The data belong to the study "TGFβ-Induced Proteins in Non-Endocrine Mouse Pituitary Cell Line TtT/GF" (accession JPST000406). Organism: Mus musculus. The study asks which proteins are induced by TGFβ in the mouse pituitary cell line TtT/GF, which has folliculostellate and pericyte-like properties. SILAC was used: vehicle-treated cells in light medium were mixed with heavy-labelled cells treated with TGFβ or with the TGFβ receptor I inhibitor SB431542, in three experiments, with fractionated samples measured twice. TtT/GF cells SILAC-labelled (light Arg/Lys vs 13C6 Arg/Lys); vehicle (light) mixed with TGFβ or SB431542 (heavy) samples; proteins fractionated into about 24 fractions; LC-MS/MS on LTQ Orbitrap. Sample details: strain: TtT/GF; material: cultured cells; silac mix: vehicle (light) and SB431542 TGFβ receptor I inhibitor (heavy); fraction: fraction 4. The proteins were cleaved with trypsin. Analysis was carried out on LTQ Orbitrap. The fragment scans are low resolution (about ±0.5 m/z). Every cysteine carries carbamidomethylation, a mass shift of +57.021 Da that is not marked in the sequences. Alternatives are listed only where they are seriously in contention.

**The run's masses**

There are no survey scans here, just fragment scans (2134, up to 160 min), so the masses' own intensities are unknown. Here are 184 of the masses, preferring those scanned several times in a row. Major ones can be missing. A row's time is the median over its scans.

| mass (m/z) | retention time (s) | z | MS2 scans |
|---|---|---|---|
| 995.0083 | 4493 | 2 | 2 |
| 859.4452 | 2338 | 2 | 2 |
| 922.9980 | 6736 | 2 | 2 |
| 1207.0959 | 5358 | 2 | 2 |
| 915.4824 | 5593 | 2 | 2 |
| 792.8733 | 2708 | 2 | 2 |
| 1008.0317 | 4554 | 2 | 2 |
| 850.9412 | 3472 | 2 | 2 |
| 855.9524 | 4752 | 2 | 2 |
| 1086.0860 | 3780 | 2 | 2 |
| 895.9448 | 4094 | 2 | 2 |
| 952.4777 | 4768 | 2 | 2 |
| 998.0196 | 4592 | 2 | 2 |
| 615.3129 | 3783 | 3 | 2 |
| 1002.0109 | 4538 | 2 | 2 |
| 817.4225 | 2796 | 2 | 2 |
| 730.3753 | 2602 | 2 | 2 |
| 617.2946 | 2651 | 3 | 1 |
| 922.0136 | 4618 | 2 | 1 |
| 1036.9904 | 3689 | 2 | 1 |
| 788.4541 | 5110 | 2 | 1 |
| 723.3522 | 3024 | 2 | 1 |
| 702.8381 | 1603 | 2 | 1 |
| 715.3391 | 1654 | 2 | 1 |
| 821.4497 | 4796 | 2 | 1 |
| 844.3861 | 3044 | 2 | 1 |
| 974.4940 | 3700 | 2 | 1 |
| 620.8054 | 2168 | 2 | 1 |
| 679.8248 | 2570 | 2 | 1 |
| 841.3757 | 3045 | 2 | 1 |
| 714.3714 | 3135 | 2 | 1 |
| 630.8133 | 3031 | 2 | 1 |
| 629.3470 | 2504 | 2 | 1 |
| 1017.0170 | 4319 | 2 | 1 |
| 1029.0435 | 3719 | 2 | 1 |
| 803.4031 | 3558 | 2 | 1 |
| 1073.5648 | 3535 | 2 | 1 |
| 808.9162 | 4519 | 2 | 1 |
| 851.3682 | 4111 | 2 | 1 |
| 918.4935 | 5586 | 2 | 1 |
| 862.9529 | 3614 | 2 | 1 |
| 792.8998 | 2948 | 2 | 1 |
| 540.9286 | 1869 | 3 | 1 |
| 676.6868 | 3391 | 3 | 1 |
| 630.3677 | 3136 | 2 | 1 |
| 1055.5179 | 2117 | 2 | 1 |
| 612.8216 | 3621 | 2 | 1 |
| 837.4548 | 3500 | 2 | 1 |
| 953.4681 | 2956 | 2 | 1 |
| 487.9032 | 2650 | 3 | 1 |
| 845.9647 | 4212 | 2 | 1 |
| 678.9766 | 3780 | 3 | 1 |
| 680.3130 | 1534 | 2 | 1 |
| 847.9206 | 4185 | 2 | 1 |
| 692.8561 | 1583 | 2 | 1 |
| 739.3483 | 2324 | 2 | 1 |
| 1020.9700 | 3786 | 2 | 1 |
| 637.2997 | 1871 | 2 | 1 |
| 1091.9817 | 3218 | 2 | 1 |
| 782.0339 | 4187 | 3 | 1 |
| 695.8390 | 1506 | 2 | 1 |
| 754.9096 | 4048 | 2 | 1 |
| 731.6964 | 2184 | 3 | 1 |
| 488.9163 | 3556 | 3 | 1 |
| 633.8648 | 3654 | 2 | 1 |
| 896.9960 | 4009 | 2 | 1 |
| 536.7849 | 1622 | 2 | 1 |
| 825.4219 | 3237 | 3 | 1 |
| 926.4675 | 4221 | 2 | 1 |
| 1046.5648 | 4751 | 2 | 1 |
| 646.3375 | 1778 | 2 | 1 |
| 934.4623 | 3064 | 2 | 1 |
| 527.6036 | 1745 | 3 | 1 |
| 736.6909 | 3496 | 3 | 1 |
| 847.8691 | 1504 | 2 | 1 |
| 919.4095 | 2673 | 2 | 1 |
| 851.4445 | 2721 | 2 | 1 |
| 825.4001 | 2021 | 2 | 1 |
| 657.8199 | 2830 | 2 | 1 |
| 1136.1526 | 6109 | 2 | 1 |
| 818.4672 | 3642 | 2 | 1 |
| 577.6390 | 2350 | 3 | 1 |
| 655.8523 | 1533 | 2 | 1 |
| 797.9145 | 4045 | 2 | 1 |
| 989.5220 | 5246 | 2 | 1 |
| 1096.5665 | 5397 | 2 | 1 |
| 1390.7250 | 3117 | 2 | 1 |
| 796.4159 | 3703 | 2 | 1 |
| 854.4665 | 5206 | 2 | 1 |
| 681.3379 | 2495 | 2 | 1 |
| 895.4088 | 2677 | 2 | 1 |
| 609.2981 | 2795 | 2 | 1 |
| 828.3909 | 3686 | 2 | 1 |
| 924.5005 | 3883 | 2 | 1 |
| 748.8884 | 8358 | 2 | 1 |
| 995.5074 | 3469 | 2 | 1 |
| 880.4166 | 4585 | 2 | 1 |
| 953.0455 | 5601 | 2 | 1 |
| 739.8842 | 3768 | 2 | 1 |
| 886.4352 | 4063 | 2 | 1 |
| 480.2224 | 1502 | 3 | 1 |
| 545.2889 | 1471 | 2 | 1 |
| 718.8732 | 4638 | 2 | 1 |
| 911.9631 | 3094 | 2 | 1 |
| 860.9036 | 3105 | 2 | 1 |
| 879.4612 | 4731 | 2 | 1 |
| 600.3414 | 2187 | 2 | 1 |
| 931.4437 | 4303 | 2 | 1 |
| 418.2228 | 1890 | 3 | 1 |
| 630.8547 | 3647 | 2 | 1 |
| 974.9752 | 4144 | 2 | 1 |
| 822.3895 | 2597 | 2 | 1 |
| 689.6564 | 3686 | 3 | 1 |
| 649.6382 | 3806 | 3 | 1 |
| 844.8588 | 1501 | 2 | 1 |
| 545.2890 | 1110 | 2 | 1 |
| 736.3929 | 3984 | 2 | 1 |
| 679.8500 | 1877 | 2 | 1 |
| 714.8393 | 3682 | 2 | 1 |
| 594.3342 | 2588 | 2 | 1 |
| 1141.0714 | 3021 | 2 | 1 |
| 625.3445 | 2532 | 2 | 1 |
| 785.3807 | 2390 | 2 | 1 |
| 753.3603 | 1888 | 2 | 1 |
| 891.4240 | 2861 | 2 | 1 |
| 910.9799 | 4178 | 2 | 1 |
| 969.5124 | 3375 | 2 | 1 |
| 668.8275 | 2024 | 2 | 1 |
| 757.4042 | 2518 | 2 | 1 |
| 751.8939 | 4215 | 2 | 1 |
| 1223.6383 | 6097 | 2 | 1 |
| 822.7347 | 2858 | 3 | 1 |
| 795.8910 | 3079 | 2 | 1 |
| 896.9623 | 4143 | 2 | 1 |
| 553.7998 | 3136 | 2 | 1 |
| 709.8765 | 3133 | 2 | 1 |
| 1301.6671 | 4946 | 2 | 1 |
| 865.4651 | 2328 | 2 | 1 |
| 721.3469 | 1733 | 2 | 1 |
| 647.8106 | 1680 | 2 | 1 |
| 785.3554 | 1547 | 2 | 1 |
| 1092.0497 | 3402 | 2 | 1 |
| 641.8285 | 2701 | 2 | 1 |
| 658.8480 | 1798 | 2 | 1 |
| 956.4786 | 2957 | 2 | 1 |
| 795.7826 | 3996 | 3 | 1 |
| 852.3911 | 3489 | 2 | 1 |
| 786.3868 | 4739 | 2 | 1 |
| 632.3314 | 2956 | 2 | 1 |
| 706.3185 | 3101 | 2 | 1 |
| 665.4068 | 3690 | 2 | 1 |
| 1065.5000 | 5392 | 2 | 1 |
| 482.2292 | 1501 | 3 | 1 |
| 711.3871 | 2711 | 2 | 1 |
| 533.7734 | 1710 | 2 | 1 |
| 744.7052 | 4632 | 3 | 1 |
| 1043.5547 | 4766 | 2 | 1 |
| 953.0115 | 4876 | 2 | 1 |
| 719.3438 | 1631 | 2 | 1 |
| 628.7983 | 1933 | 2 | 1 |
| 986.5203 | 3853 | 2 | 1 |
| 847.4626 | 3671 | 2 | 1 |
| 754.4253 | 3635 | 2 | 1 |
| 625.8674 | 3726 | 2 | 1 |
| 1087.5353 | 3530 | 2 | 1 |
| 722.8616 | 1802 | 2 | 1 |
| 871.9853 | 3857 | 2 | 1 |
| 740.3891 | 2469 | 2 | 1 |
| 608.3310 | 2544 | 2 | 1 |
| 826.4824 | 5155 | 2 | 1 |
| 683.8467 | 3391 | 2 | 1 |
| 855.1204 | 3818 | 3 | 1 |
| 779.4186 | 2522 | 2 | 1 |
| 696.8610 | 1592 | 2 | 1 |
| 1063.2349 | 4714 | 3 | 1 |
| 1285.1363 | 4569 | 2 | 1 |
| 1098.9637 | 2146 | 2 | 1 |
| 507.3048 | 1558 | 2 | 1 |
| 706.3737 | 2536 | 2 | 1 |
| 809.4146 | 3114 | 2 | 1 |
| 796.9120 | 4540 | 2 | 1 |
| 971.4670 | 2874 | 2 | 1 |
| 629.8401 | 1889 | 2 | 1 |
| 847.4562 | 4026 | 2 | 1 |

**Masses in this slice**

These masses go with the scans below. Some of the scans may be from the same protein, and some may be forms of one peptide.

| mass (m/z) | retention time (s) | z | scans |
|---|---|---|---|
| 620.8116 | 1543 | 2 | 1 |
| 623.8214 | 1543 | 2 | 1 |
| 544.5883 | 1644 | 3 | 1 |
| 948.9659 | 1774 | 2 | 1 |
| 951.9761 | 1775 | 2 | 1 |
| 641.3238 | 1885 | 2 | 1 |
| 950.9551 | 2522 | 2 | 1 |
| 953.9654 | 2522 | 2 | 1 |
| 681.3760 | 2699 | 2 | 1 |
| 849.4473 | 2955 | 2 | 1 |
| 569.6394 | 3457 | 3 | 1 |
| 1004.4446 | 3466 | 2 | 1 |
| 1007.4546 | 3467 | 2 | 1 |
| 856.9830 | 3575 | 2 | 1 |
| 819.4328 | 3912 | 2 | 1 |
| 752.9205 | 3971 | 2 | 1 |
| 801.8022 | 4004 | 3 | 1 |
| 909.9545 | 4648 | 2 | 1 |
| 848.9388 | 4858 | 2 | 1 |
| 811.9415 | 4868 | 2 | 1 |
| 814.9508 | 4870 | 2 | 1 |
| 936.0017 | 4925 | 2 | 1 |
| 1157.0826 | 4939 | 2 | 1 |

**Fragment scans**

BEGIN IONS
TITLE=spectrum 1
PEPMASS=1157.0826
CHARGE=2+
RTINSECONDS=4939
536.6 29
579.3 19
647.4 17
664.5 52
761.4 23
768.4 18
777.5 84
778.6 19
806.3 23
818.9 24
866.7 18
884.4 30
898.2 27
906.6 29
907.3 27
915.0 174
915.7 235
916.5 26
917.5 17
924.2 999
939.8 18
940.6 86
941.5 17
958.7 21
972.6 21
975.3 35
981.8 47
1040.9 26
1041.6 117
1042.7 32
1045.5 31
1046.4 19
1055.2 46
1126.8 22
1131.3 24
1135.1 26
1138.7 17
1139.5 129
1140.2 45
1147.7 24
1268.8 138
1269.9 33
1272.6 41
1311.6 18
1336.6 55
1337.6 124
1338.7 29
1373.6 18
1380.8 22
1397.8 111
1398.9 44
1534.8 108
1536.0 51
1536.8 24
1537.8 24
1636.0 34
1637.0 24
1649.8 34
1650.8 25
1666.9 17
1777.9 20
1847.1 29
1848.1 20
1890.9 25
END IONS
Labelled peaks:
mz,ion
536.6,y4
664.5,y5
777.5,y6
940.6,y7
1041.6,y8
1268.8,y10
1397.8,y11
1534.8,y12
1636.0,y13
1847.1,y15
924.2,y15 2+
1055.2,y17 2+
1045.5,b9
1272.6,b11
1373.6,b12
1649.8,b14
1777.9,b15
1890.9,b16
647.4,y5-NH3
1380.8,y11-NH3
915.0,y15-H2O 2+
761.4,b7-H2O
778.6,y6 13C
941.5,y7 13C
1042.7,y8 13C
1046.4,b9 13C
1269.9,y10 13C
1398.9,y11 13C
1536.0,y12 13C
1637.0,y13 13C
1650.8,b14 13C
1848.1,y15 13C
Best candidate: GFFDPNTHENLTYLQLLER(+6.02) (0.99)

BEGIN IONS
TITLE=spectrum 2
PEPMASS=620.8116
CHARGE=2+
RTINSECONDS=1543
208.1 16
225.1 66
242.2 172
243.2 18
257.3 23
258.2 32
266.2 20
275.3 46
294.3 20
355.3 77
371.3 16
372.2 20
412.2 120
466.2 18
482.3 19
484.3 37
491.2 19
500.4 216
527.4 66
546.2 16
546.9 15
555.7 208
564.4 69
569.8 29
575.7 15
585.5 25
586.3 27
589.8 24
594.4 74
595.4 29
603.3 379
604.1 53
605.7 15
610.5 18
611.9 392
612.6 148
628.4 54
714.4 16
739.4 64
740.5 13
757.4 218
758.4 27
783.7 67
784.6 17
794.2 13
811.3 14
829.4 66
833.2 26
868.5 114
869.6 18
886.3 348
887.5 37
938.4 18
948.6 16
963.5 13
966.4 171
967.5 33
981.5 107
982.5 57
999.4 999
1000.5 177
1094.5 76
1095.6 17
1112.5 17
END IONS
Labelled peaks:
mz,ion
275.3,y2
412.2,y3
527.4,y4
628.4,y5
757.4,y6
886.3,y7
999.4,y8
500.4,y8 2+
564.4,y9 2+
242.2,b2
355.3,b3
484.3,b4
829.4,b7
966.4,b8
1094.5,b9
257.3,y2-H2O
258.2,y2-NH3
739.4,y6-H2O
868.5,y7-H2O
981.5,y8-H2O
225.1,b2-NH3
611.9,p-H2O 2+
612.6,p-NH3 2+
740.5,y6-H2O 13C
758.4,y6 13C
869.6,y7-H2O 13C
887.5,y7 13C
967.5,b8 13C
1000.5,y8 13C
1095.6,b9 13C
Best candidate: LQLEETDHQK (0.99)

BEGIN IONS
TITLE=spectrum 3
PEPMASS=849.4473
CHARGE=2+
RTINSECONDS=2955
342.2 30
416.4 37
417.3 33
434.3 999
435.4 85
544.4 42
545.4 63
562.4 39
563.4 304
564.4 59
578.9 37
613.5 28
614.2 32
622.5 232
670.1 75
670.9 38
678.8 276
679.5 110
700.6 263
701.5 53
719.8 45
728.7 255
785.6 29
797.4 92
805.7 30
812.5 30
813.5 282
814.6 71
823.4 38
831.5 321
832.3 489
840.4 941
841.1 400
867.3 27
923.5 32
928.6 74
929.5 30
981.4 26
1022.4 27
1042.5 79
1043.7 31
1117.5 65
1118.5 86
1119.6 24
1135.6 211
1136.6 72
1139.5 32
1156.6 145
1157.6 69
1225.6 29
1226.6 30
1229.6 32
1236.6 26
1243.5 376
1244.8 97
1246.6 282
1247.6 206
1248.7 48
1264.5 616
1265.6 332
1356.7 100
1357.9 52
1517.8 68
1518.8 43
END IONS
Labelled peaks:
mz,ion
434.3,y4
563.4,y5
700.6,y6
813.5,y7
928.6,y8
1042.5,y9
1156.6,y10
578.9,y10 2+
1243.5,y11
622.5,y11 2+
1356.7,y12
678.8,y12 2+
728.7,y13 2+
342.2,b3
1135.6,b10
1264.5,b11
1517.8,b14
416.4,y4-H2O
545.4,y5-H2O
1139.5,y10-NH3
1225.6,y11-H2O
1226.6,y11-NH3
981.4,b9-NH3
1117.5,b10-H2O
1118.5,b10-NH3
1246.6,b11-H2O
1236.6,a11
840.4,p-H2O 2+
435.4,y4 13C
564.4,y5 13C
701.5,y6 13C
814.6,y7 13C
929.5,y8 13C
1043.7,y9 13C
1119.6,b10-NH3 13C
1136.6,b10 13C
1157.6,y10 13C
1265.6,b11 13C
1518.8,b14 13C
Best candidate: ELVLSNNDLHEPGVR(+6.02) (0.99)

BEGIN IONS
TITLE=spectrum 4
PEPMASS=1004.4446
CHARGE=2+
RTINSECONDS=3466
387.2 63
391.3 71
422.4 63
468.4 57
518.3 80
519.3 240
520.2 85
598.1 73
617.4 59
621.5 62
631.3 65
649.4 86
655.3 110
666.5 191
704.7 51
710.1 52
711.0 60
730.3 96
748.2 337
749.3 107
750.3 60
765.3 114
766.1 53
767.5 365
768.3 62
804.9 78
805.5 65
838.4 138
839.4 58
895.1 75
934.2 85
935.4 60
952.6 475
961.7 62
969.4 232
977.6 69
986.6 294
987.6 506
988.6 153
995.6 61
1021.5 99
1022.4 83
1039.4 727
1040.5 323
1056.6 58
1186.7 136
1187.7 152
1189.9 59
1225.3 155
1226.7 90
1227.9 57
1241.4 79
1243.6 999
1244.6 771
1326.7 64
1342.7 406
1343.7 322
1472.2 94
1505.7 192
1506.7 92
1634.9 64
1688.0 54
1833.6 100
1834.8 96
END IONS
Labelled peaks:
mz,ion
391.3,y3
519.3,y4
666.5,y5
767.5,y6
838.4,y7
952.6,y8
1039.4,y9
1186.7,y10
1243.6,y11
1342.7,y12
1505.7,y13
1634.9,y14
765.3,b7
969.4,b9
1056.6,b10
1241.4,b12
1833.6,b17
1021.5,y9-H2O
748.2,b7-NH3
805.5,b8-NH3
649.4,b6-NH3 or y5-NH3
995.6,p-H2O 2+
520.2,y4 13C
749.3,b7-NH3 13C
766.1,b7 13C
768.3,y6 13C
839.4,y7 13C
1040.5,y9 13C
1244.6,y11 13C
1343.7,y12 13C
1506.7,y13 13C
Best candidate: MAGNEYVGFSNATFQSER (0.99)

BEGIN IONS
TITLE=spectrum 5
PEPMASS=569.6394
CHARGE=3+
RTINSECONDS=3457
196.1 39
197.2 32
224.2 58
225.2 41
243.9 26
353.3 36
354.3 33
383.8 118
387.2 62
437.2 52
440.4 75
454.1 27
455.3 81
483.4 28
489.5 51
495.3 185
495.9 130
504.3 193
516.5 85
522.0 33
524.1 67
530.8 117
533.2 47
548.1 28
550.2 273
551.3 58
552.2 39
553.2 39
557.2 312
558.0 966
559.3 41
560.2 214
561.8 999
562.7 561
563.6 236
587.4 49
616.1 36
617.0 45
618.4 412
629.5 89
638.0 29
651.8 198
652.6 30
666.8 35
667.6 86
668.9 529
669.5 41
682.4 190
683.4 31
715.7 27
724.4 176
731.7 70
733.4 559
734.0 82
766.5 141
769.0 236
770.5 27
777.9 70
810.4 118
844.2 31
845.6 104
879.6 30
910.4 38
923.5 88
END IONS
Labelled peaks:
mz,ion
387.2,y3
629.5,y5
766.5,y6
383.8,y6 2+
879.6,y7
504.3,y8 2+
561.8,y9 2+
618.4,y10 2+
668.9,y11 2+
733.4,y12 2+
777.9,b13 2+
495.3,y8-H2O 2+
724.4,y12-H2O 2+
455.3,b4-NH3
682.4,b6-H2O
810.4,b7-H2O
923.5,b8-H2O
530.8,b9-H2O 2+
651.8,b11-H2O 2+
769.0,b13-H2O 2+
Best candidate: QLETIDQLHLEYAK(+6.02) (0.99)

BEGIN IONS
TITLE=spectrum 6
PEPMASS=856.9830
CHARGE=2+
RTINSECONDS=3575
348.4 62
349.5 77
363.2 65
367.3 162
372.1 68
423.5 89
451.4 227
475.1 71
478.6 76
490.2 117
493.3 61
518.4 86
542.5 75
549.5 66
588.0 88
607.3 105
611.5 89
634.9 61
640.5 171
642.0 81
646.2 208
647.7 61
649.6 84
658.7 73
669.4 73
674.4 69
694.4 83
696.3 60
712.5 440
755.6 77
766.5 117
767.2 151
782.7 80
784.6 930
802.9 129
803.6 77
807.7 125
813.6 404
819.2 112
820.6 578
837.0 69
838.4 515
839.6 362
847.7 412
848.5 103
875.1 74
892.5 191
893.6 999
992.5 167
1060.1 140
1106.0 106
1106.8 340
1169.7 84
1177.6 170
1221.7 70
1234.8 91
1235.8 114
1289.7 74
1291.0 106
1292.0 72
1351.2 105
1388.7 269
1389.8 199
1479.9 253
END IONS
Labelled peaks:
mz,ion
423.5,y4
649.6,y6
893.6,y8
992.5,y9
1106.8,y10
1235.8,y11
1479.9,y13
807.7,y14 2+
363.2,b3
607.3,b5
820.6,b7
1177.6,b10
518.4,y5-H2O
803.6,b7-NH3
847.7,p-H2O 2+
Best candidate: VK(+6.02)EDENVPFLLVGNK(+6.02) (0.99)

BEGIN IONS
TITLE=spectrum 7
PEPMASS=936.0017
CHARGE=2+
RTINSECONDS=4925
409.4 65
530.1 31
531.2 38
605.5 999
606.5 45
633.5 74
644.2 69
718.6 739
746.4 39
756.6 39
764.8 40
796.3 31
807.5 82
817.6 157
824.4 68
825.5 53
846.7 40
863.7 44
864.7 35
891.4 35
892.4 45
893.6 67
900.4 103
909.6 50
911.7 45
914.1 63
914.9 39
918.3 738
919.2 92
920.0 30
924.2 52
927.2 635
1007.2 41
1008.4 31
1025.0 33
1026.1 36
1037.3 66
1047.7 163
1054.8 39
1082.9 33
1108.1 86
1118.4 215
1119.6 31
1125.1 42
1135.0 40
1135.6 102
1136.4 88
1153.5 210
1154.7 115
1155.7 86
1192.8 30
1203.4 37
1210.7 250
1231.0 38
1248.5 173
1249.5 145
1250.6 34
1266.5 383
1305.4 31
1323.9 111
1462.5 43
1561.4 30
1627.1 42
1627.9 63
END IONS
Labelled peaks:
mz,ion
409.4,y3
605.5,y5
718.6,y6
817.6,y7
918.3,y8
1047.7,y9
1210.7,y10
1323.9,y11
824.4,b7
1153.5,b10
1266.5,b11
1192.8,y10-H2O
531.2,b5-NH3
644.2,b6-NH3
807.5,b7-NH3
1135.6,b10-H2O
1248.5,b11-H2O
633.5,a6
796.3,a7
927.2,p-H2O 2+
606.5,y5 13C
919.2,y8 13C
1136.4,b10-H2O 13C
1154.7,b10 13C
1249.5,b11-H2O 13C
Best candidate: QNASFLYETVLPVVER(+6.02) (0.99)

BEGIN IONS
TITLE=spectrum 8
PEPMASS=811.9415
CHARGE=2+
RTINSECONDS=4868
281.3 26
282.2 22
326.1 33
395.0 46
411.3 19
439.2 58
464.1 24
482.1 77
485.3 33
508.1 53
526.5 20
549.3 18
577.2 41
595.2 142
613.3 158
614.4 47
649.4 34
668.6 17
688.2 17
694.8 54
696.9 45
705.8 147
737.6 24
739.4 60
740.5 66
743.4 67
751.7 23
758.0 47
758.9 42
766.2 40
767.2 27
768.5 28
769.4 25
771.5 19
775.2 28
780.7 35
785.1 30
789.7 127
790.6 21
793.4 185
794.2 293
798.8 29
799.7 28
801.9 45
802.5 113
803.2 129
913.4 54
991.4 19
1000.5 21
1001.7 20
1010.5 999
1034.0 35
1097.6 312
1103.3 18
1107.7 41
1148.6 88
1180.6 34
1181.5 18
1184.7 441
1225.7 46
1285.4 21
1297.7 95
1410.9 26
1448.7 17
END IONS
Labelled peaks:
mz,ion
485.3,y3
614.4,y4
743.4,y5
913.4,y7
1010.5,y8
1097.6,y9
1184.7,y10
1297.7,y11
649.4,y11 2+
705.8,y12 2+
526.5,b5
613.3,b6
803.2,p-H2O 2+
Best candidate: VLLLSSPGLEEFYR (0.99)

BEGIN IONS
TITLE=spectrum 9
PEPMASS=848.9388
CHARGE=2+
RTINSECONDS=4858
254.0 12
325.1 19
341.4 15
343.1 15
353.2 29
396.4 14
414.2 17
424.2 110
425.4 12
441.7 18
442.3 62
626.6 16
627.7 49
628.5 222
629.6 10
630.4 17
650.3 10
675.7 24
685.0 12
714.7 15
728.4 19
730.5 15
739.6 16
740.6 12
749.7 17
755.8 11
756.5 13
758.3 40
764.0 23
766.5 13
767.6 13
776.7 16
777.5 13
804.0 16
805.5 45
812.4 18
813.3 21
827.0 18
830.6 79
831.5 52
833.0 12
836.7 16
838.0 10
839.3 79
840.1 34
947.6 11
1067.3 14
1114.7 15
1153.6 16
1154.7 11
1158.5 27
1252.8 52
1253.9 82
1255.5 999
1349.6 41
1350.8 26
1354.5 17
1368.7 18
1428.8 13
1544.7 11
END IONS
Labelled peaks:
mz,ion
1158.5,y9
1255.5,y10
628.5,y10 2+
764.0,y13 2+
813.3,y14 2+
442.3,b5
424.2,b5-H2O
425.4,b5-H2O 13C
Best candidate: AVASLPPEQMFELMK(+6.02) (0.99)

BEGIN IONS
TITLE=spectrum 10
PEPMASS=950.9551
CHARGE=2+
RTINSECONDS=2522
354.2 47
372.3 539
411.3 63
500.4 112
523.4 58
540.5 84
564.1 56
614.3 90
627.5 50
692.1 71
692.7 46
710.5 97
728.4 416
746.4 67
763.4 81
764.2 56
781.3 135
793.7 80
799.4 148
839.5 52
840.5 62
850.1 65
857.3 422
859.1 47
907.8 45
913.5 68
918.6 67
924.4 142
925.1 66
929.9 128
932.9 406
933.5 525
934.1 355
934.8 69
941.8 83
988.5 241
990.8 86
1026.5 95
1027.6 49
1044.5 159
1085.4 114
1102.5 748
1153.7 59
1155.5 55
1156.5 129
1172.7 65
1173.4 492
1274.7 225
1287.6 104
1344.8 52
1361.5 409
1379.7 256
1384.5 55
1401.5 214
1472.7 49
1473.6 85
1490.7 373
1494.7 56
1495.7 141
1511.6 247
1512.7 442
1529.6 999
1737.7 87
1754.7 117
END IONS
Labelled peaks:
mz,ion
372.3,y3
500.4,y4
614.3,y5
857.3,y7
988.5,y8
1102.5,y9
1173.4,y10
1274.7,y11
1361.5,y12
1490.7,y13
859.1,y15 2+
907.8,y16 2+
411.3,b4
540.5,b5
627.5,b6
799.4,b8
913.5,b9
1044.5,b10
1287.6,b12
1401.5,b13
1529.6,b14
1754.7,b16
354.2,y3-H2O
839.5,y7-H2O
840.5,y7-NH3
1085.4,y9-NH3
1344.8,y12-NH3
1472.7,y13-H2O
1473.6,y13-NH3
850.1,y15-H2O 2+
781.3,b8-H2O
1026.5,b10-H2O
1384.5,b13-NH3
1511.6,b14-H2O
1512.7,b14-NH3
1737.7,b16-NH3
710.5,b7-H2O or y6-H2O
728.4,y6 or b7
1156.5,b11-NH3 or y10-NH3
941.8,p-H2O 2+
Best candidate: SPLIESTANMENNQPQK (0.99)

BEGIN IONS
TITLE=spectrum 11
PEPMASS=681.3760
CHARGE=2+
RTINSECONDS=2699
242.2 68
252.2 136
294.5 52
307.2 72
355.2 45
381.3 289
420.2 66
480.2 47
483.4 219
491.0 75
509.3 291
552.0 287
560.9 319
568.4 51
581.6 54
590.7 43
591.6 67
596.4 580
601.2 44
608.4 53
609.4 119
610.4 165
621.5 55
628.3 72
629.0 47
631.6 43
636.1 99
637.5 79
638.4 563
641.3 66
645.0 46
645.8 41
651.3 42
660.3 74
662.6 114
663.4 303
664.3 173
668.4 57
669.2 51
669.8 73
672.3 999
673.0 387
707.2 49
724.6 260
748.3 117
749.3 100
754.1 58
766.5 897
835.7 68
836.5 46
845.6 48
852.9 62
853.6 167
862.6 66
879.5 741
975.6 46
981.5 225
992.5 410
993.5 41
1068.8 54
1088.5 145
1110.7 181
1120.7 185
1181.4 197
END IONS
Labelled peaks:
mz,ion
252.2,y2
381.3,y3
509.3,y4
638.4,y5
766.5,y6
879.5,y7
992.5,y8
1120.7,y9
560.9,y9 2+
610.4,y10 2+
242.2,b3
483.4,b5
596.4,b6
853.6,b8
981.5,b9
1110.7,b10
975.6,y8-NH3
552.0,y9-H2O 2+
835.7,b8-H2O
568.4,a6
672.3,p-H2O 2+
993.5,y8 13C
Best candidate: AAVQLLQEQEAR(+6.02) (0.99)

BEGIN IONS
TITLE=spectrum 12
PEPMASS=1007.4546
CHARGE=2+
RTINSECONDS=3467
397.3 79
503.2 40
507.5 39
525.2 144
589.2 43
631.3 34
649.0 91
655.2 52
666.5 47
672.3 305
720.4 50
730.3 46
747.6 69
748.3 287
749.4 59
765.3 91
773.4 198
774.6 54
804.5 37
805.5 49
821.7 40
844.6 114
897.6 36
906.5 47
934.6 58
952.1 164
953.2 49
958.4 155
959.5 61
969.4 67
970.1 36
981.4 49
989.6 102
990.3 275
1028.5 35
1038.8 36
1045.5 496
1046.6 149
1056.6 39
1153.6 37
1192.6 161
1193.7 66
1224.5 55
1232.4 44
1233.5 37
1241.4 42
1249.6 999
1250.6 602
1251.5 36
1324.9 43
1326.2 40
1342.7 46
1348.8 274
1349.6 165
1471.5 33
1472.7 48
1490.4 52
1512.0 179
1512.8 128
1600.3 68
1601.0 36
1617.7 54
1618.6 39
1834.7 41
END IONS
Compared with scan 4, this peptide measures about 6.02 Da heavier. The peaks in common include scan 4's b7, b9 and b10. Moved by the same mass: scan 4's y3 to 397.3, y4 to 525.2, y5 to 672.3, y6 to 773.4, y7 to 844.6.
Labelled peaks:
mz,ion
397.3,y3
525.2,y4
672.3,y5
773.4,y6
844.6,y7
958.4,y8
1045.5,y9
1192.6,y10
1249.6,y11
1348.8,y12
906.5,y16 2+
503.2,b5
765.3,b7
969.4,b9
1056.6,b10
1342.7,b13
1617.7,b15
748.3,b7-NH3
1153.6,b11-NH3
1224.5,b12-NH3
1472.7,b14-NH3
749.4,b7-NH3 13C
774.6,y6 13C
959.5,y8 13C
1046.6,y9 13C
1193.7,y10 13C
1250.6,y11 13C
1349.6,y12 13C
1618.6,b15 13C
Best candidate: MAGNEYVGFSNATFQSER(+6.02) (0.99)

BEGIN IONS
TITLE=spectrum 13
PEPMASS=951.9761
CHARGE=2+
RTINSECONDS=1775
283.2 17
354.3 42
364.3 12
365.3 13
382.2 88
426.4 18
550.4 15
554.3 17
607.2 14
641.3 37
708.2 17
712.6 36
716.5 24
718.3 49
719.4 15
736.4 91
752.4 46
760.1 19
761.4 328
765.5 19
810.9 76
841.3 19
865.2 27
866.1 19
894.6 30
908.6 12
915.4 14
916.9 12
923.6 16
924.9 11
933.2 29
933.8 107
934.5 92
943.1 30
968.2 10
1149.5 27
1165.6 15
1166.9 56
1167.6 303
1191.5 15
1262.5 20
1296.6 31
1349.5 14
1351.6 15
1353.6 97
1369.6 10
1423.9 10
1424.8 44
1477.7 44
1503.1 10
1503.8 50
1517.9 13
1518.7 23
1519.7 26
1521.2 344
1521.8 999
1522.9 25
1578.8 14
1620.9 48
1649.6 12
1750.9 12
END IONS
Labelled peaks:
mz,ion
641.3,y7
1167.6,y12
1296.6,y13
1353.6,y14
1424.8,y15
1521.8,y16
761.4,y16 2+
1620.9,y17
810.9,y17 2+
382.2,b4
736.4,b8
934.5,b10
1262.5,b13
1477.7,b16
1149.5,y12-H2O
1503.8,y16-H2O
752.4,y16-H2O 2+
718.3,b8-H2O
354.3,a4
943.1,p-H2O 2+
1522.9,y16 13C
Best candidate: GPQVPAGEPTQEASGATATK(+6.02) (0.99)

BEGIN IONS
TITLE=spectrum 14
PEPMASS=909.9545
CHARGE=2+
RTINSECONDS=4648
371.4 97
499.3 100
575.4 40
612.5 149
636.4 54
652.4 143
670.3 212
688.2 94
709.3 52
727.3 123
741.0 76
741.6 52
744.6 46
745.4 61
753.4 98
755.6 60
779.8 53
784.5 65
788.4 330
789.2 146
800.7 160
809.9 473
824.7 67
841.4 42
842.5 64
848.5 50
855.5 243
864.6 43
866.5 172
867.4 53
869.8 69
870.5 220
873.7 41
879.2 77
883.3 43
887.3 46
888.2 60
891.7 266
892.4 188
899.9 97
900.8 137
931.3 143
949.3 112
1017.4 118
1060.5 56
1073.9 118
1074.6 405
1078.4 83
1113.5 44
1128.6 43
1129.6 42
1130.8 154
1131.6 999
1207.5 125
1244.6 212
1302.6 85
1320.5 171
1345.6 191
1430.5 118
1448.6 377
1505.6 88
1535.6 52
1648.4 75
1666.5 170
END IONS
Labelled peaks:
mz,ion
499.3,y4
612.5,y5
870.5,y7
1017.4,y8
1074.6,y9
1131.6,y10
1244.6,y11
1345.6,y12
1505.6,y13
753.4,y13 2+
809.9,y14 2+
575.4,b5
688.2,b6
745.4,b7
949.3,b9
1078.4,b10
1207.5,b11
1320.5,b12
1448.6,b13
1535.6,b14
1666.5,b15
1113.5,y10-H2O
670.3,b6-H2O
727.3,b7-H2O
784.5,b8-H2O
931.3,b9-H2O
1060.5,b10-H2O
1302.6,b12-H2O
1430.5,b13-H2O
900.8,p-H2O 2+
Best candidate: TVLCTLGGFEELQSMK(+6.02) (0.99)

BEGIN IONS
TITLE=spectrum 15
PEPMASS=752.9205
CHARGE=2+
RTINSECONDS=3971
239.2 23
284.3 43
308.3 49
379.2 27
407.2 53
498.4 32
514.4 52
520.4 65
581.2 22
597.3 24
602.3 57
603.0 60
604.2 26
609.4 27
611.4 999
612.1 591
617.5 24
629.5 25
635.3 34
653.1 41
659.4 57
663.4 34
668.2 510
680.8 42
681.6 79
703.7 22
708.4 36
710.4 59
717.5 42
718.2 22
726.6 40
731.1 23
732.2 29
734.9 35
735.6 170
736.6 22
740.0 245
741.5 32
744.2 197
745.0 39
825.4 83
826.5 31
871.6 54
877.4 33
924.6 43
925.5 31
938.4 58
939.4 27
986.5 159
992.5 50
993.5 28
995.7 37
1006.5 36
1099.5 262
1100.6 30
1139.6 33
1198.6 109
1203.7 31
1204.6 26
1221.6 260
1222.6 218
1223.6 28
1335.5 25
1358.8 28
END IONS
Labelled peaks:
mz,ion
597.3,y5
726.6,y6
825.4,y7
924.6,y8
611.4,y11 2+
668.2,y12 2+
717.5,y13 2+
581.2,b6
1358.8,b13
1221.6,y11 or b12
744.2,p-H2O 2+
826.5,y7 13C
925.5,y8 13C
Best candidate: AVIPEAVVEVVDHK (0.99)

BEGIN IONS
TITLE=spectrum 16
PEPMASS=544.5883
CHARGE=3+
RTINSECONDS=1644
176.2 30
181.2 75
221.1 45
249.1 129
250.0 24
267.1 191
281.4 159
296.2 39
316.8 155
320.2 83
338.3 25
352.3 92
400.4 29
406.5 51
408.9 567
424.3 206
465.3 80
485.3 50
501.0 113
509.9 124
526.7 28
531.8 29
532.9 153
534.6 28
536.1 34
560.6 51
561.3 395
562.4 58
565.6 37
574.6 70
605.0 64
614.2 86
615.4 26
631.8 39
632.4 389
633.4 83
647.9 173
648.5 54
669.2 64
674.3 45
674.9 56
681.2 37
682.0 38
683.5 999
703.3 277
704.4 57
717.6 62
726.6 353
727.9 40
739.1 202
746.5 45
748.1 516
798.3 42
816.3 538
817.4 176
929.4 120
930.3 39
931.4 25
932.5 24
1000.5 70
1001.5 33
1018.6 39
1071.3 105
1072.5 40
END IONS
Labelled peaks:
mz,ion
181.2,y1
296.2,y2
424.3,y3
561.3,y4
281.4,y4 2+
632.4,y5
316.8,y5 2+
703.3,y6
352.3,y6 2+
1018.6,y9
509.9,y9 2+
647.9,y11 2+
683.5,y12 2+
748.1,y13 2+
267.1,b2
338.3,b3
485.3,b4
614.2,b5
816.3,b7
929.4,b8
465.3,b8 2+
726.6,b13 2+
249.1,b2-H2O
408.9,y7 2+ or b7 2+
501.0,b9 2+ or y9-H2O 2+
562.4,y4 13C
615.4,b5 13C
633.4,y5 13C
704.4,y6 13C
817.4,b7 13C
930.3,b8 13C
Best candidate: HEAFESDLAAHQDR(+6.02) (0.99)

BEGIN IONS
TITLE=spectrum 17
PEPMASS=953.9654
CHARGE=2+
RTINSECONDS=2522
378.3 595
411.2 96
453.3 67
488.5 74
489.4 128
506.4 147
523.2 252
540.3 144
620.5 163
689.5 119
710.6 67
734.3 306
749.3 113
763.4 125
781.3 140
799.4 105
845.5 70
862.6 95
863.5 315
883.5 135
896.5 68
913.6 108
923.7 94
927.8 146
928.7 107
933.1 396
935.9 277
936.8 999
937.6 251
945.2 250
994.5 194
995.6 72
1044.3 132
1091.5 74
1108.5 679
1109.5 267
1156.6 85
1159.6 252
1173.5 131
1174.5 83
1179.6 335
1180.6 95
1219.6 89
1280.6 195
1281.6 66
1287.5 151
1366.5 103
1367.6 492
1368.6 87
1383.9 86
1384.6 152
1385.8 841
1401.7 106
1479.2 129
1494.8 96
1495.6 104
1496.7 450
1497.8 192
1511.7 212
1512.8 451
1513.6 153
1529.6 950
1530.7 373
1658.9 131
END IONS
Relative to scan 10, this peptide measures about 6.02 Da heavier. The peaks in common include that scan's b4, b5, b8, b9, b10, b12, b13 and b14. Shifted by that mass: that scan's y3 to 378.3, y4 to 506.4, y5 to 620.5, y7 to 863.5, y8 to 994.5.
Labelled peaks:
mz,ion
378.3,y3
506.4,y4
620.5,y5
734.3,y6
863.5,y7
994.5,y8
1108.5,y9
1179.6,y10
1280.6,y11
1367.6,y12
1496.7,y13
411.2,b4
540.3,b5
799.4,b8
913.6,b9
1044.3,b10
1173.5,b11
1287.5,b12
1401.7,b13
1529.6,b14
845.5,y7-H2O
1091.5,y9-NH3
710.6,b7-H2O
781.3,b8-H2O
896.5,b9-NH3
1156.6,b11-NH3
1384.6,b13-NH3
1511.7,b14-H2O
945.2,p-H2O 2+
995.6,y8 13C
1109.5,y9 13C
1174.5,b11 13C
1180.6,y10 13C
1281.6,y11 13C
1368.6,y12 13C
1497.8,y13 13C
1530.7,b14 13C
Best candidate: SPLIESTANMENNQPQK(+6.02) (0.99)

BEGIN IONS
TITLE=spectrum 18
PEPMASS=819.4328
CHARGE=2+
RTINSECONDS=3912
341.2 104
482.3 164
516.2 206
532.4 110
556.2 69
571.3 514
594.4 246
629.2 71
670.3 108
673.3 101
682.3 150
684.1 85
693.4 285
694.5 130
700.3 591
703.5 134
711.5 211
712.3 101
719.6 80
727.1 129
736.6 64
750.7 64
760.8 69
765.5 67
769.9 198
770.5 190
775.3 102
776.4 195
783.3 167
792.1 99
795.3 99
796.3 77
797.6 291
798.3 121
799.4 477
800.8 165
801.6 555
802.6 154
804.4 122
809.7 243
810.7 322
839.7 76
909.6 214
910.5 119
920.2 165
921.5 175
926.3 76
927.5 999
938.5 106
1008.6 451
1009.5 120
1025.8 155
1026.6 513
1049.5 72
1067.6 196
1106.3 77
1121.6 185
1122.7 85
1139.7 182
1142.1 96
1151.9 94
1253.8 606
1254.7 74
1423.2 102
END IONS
Labelled peaks:
mz,ion
341.2,y2
571.3,y4
700.3,y5
799.4,y6
927.5,y7
1026.6,y8
1139.7,y9
1253.8,y10
684.1,y11 2+
711.5,b7
839.7,b8
938.5,b9
1067.6,b10
682.3,y5-H2O
1121.6,y9-H2O
482.3,b5-NH3
594.4,b6-H2O
921.5,b9-NH3
810.7,p-H2O 2+
712.3,b7 13C
1122.7,y9-H2O 13C
1254.7,y10 13C
Best candidate: TLGINLVQVETECR(+6.02) (0.99)

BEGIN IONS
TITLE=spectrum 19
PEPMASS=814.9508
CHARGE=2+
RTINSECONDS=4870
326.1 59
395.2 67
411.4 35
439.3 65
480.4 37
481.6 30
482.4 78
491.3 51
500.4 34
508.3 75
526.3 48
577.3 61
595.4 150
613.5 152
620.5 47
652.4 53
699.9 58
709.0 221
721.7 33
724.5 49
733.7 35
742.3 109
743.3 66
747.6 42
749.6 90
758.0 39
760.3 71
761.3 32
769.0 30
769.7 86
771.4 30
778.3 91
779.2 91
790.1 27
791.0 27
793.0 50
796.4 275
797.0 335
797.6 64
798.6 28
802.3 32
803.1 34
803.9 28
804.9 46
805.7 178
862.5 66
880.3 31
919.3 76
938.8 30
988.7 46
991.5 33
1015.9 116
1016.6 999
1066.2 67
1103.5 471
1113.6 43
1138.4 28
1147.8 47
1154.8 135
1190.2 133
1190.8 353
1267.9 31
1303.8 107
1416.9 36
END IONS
Relative to scan 8, the neutral mass is about 6.02 Da heavier. Shared peaks include that scan's b5 and b6. Moved by the same mass: that scan's y3 to 491.3, y4 to 620.5, y8 to 1016.6, y9 to 1103.5, y10 to 1190.8.
Labelled peaks:
mz,ion
491.3,y3
620.5,y4
862.5,y6
1016.6,y8
1103.5,y9
1190.8,y10
1303.8,y11
652.4,y11 2+
1416.9,y12
709.0,y12 2+
439.3,b4
526.3,b5
613.5,b6
595.4,b6-H2O
991.5,b10-H2O
1267.9,b12-H2O
411.4,a4
749.6,y5 or b8-H2O
805.7,p-H2O 2+
Best candidate: VLLLSSPGLEEFYR(+6.02) (0.99)

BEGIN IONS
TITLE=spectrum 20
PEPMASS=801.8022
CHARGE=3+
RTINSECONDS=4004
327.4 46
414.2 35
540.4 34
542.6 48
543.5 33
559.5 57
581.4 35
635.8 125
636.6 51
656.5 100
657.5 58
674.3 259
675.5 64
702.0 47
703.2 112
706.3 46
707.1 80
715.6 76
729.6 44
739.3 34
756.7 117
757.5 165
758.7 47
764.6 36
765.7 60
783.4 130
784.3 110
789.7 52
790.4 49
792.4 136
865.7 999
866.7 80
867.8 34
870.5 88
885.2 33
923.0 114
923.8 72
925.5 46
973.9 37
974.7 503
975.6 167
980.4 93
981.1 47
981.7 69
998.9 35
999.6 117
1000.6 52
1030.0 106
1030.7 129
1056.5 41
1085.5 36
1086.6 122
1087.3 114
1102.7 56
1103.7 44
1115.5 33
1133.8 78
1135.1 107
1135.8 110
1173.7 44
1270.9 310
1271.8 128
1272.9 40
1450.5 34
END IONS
Labelled peaks:
mz,ion
974.7,y8
1102.7,y9
1173.7,y10
1270.9,y11
703.2,y12 2+
865.7,y15 2+
923.0,y16 2+
980.4,y17 2+
1030.0,y18 2+
1086.6,y19 2+
1135.1,y20 2+
757.5,y20 3+
559.5,b5
674.3,b6
870.5,b8
999.6,b9
1133.8,b10
715.6,b13 2+
885.2,b16 2+
327.4,b3-H2O
656.5,b6-H2O
981.7,b9-H2O
635.8,y11 2+ or y5
675.5,b6 13C
975.6,y8 13C
1000.6,b9 13C
1103.7,y9 13C
1271.8,y11 13C
Best candidate: K(+6.02)PLVDDPVEK(+6.02)PAQPIEVLLER(+6.02) (0.99)

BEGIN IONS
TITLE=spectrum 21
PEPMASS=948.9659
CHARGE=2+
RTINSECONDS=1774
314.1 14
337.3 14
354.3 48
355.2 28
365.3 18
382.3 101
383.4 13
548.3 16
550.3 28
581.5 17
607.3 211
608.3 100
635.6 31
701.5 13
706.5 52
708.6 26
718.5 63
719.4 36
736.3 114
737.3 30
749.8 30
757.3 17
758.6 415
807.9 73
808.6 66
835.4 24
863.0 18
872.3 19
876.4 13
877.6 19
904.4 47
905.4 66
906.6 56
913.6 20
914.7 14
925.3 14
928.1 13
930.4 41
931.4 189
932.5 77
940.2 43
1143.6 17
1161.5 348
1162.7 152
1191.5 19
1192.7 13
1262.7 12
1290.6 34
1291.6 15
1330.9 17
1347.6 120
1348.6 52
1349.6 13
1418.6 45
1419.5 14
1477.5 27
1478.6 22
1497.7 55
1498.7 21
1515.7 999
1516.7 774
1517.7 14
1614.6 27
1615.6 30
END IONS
Compared with scan 13, this peptide measures about 6.02 Da lighter. Shared peaks include scan 13's b4 and b8. Shifted by that mass: that scan's y12 to 1161.5, y13 to 1290.6, y14 to 1347.6, y15 to 1418.6, y16 to 1515.7.
Labelled peaks:
mz,ion
548.3,y6
706.5,y8
835.4,y9
1161.5,y12
1290.6,y13
1347.6,y14
1418.6,y15
1515.7,y16
758.6,y16 2+
807.9,y17 2+
382.3,b4
550.3,b6
607.3,b7
736.3,b8
1497.7,y16-H2O
718.5,b8-H2O
354.3,a4
940.2,p-H2O 2+
383.4,b4 13C
608.3,b7 13C
737.3,b8 13C
1162.7,y12 13C
1291.6,y13 13C
1348.6,y14 13C
1419.5,y15 13C
1516.7,y16 13C
Best candidate: GPQVPAGEPTQEASGATATK (0.99)

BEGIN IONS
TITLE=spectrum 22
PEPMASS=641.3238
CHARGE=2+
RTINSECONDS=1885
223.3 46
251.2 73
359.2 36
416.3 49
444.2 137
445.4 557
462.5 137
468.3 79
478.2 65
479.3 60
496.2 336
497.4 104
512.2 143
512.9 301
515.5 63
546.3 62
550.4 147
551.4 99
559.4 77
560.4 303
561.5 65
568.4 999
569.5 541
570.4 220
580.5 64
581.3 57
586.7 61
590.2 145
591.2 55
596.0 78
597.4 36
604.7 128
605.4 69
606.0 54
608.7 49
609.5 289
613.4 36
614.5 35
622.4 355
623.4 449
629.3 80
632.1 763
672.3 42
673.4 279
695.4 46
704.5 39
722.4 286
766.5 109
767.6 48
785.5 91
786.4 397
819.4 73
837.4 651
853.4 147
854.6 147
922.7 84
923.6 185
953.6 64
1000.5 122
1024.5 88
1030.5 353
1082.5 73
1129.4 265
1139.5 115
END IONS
Labelled peaks:
mz,ion
445.4,y3
560.4,y4
673.4,y5
786.4,y6
923.6,y7
462.5,y7 2+
1024.5,y8
512.9,y8 2+
1139.5,y9
606.0,y10 2+
359.2,b4
496.2,b5
609.5,b6
722.4,b7
837.4,b8
1000.5,b9
1129.4,b10
478.2,b5-H2O
704.5,b7-H2O
819.4,b8-H2O
468.3,a5
632.1,p-H2O 2+
497.4,b5 13C
561.5,y4 13C
Best candidate: AADTHLIDYEK(+6.02) (0.99)

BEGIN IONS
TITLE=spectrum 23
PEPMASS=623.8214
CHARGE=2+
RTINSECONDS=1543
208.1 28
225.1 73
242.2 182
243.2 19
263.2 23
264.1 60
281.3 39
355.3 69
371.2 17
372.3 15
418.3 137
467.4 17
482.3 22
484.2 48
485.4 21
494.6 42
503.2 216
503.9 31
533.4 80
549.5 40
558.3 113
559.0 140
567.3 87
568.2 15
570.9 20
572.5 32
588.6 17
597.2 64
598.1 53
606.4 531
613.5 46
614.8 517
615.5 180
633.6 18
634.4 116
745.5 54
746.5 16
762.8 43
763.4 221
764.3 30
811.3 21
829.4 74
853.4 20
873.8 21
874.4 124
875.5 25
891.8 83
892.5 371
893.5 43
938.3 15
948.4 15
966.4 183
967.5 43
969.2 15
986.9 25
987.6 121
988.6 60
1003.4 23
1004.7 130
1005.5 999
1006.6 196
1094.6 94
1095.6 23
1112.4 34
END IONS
Relative to scan 2, this peptide measures about 6.02 Da heavier. Shared peaks include that scan's b2, b3, b4, b7, b8 and b9. Moved by the same mass: scan 2's y2 to 281.3, y3 to 418.3, y4 to 533.4, y5 to 634.4, y6 to 763.4.
Labelled peaks:
mz,ion
281.3,y2
418.3,y3
533.4,y4
634.4,y5
763.4,y6
892.5,y7
1005.5,y8
503.2,y8 2+
567.3,y9 2+
242.2,b2
355.3,b3
484.2,b4
829.4,b7
966.4,b8
1094.6,b9
263.2,y2-H2O
264.1,y2-NH3
745.5,y6-H2O
874.4,y7-H2O
987.6,y8-H2O
225.1,b2-NH3
948.4,b8-H2O
614.8,p-H2O 2+
485.4,b4 13C
764.3,y6 13C
893.5,y7 13C
967.5,b8 13C
1006.6,y8 13C
1095.6,b9 13C
Best candidate: LQLEETDHQK(+6.02) (0.99)

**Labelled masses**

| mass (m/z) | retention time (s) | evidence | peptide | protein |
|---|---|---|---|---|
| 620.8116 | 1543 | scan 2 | LQLEETDHQK | Plec |
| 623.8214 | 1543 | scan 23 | LQLEETDHQK(+6.02) | Plec |
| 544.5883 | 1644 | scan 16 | HEAFESDLAAHQDR(+6.02) | Actn4 (or a close relative) |
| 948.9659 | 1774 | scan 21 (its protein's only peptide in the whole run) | GPQVPAGEPTQEASGATATK | Abcd1 (rests on one peptide) |
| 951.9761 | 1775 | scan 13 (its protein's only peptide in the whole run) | GPQVPAGEPTQEASGATATK(+6.02) | Abcd1 (rests on one peptide) |
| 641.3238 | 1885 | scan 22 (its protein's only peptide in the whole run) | AADTHLIDYEK(+6.02) | Entpd5 (rests on one peptide) |
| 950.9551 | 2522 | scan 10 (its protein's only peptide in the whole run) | SPLIESTANMENNQPQK | Ppp1r12a (rests on one peptide) |
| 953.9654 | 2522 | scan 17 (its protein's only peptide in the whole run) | SPLIESTANMENNQPQK(+6.02) | Ppp1r12a (rests on one peptide) |
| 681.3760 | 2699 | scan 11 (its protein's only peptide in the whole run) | AAVQLLQEQEAR(+6.02) | Arhgef40 (rests on one peptide) |
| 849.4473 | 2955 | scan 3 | ELVLSNNDLHEPGVR(+6.02) | Rnh1 |
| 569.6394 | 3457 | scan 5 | QLETIDQLHLEYAK(+6.02) | Actn4 |
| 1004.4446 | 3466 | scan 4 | MAGNEYVGFSNATFQSER | Gls |
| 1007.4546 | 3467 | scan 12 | MAGNEYVGFSNATFQSER(+6.02) | Gls |
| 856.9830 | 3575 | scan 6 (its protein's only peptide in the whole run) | VK(+6.02)EDENVPFLLVGNK(+6.02) | Rala (rests on one peptide) |
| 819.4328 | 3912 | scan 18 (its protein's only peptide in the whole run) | TLGINLVQVETECR(+6.02) | Ccdc22 (rests on one peptide) |
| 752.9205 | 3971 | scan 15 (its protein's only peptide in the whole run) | AVIPEAVVEVVDHK | Prmt3 (rests on one peptide) |
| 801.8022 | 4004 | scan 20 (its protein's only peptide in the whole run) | K(+6.02)PLVDDPVEK(+6.02)PAQPIEVLLER(+6.02) | Sorbs3 (rests on one peptide) |
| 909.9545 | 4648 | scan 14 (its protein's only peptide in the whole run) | TVLCTLGGFEELQSMK(+6.02) | Strip1 (rests on one peptide) |
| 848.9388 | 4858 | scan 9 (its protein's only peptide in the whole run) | AVASLPPEQMFELMK(+6.02) | Cstf2 (or a close relative) (rests on one peptide) |
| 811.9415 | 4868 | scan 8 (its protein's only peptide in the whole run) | VLLLSSPGLEEFYR | Ccar2 (rests on one peptide) |
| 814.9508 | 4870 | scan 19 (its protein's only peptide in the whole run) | VLLLSSPGLEEFYR(+6.02) | Ccar2 (rests on one peptide) |
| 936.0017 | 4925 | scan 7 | QNASFLYETVLPVVER(+6.02) | Exoc8 |
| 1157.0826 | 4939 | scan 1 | GFFDPNTHENLTYLQLLER(+6.02) | Plec (or a close relative) |

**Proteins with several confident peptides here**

- Scans 1, 2 and 23: 2 peptides of Plectin (Plec, Q9QXS1). These scans cover residues 2338-2347 and 2996-3014 of its 4691 residues. 1 of the peptides could also come from a close relative.
- Scans 5 and 16: 2 peptides of Alpha-actinin-4 (Actn4, P57780). These scans cover residues 457-470 and 523-536 of its 912 residues. 1 of the peptides could also come from a close relative.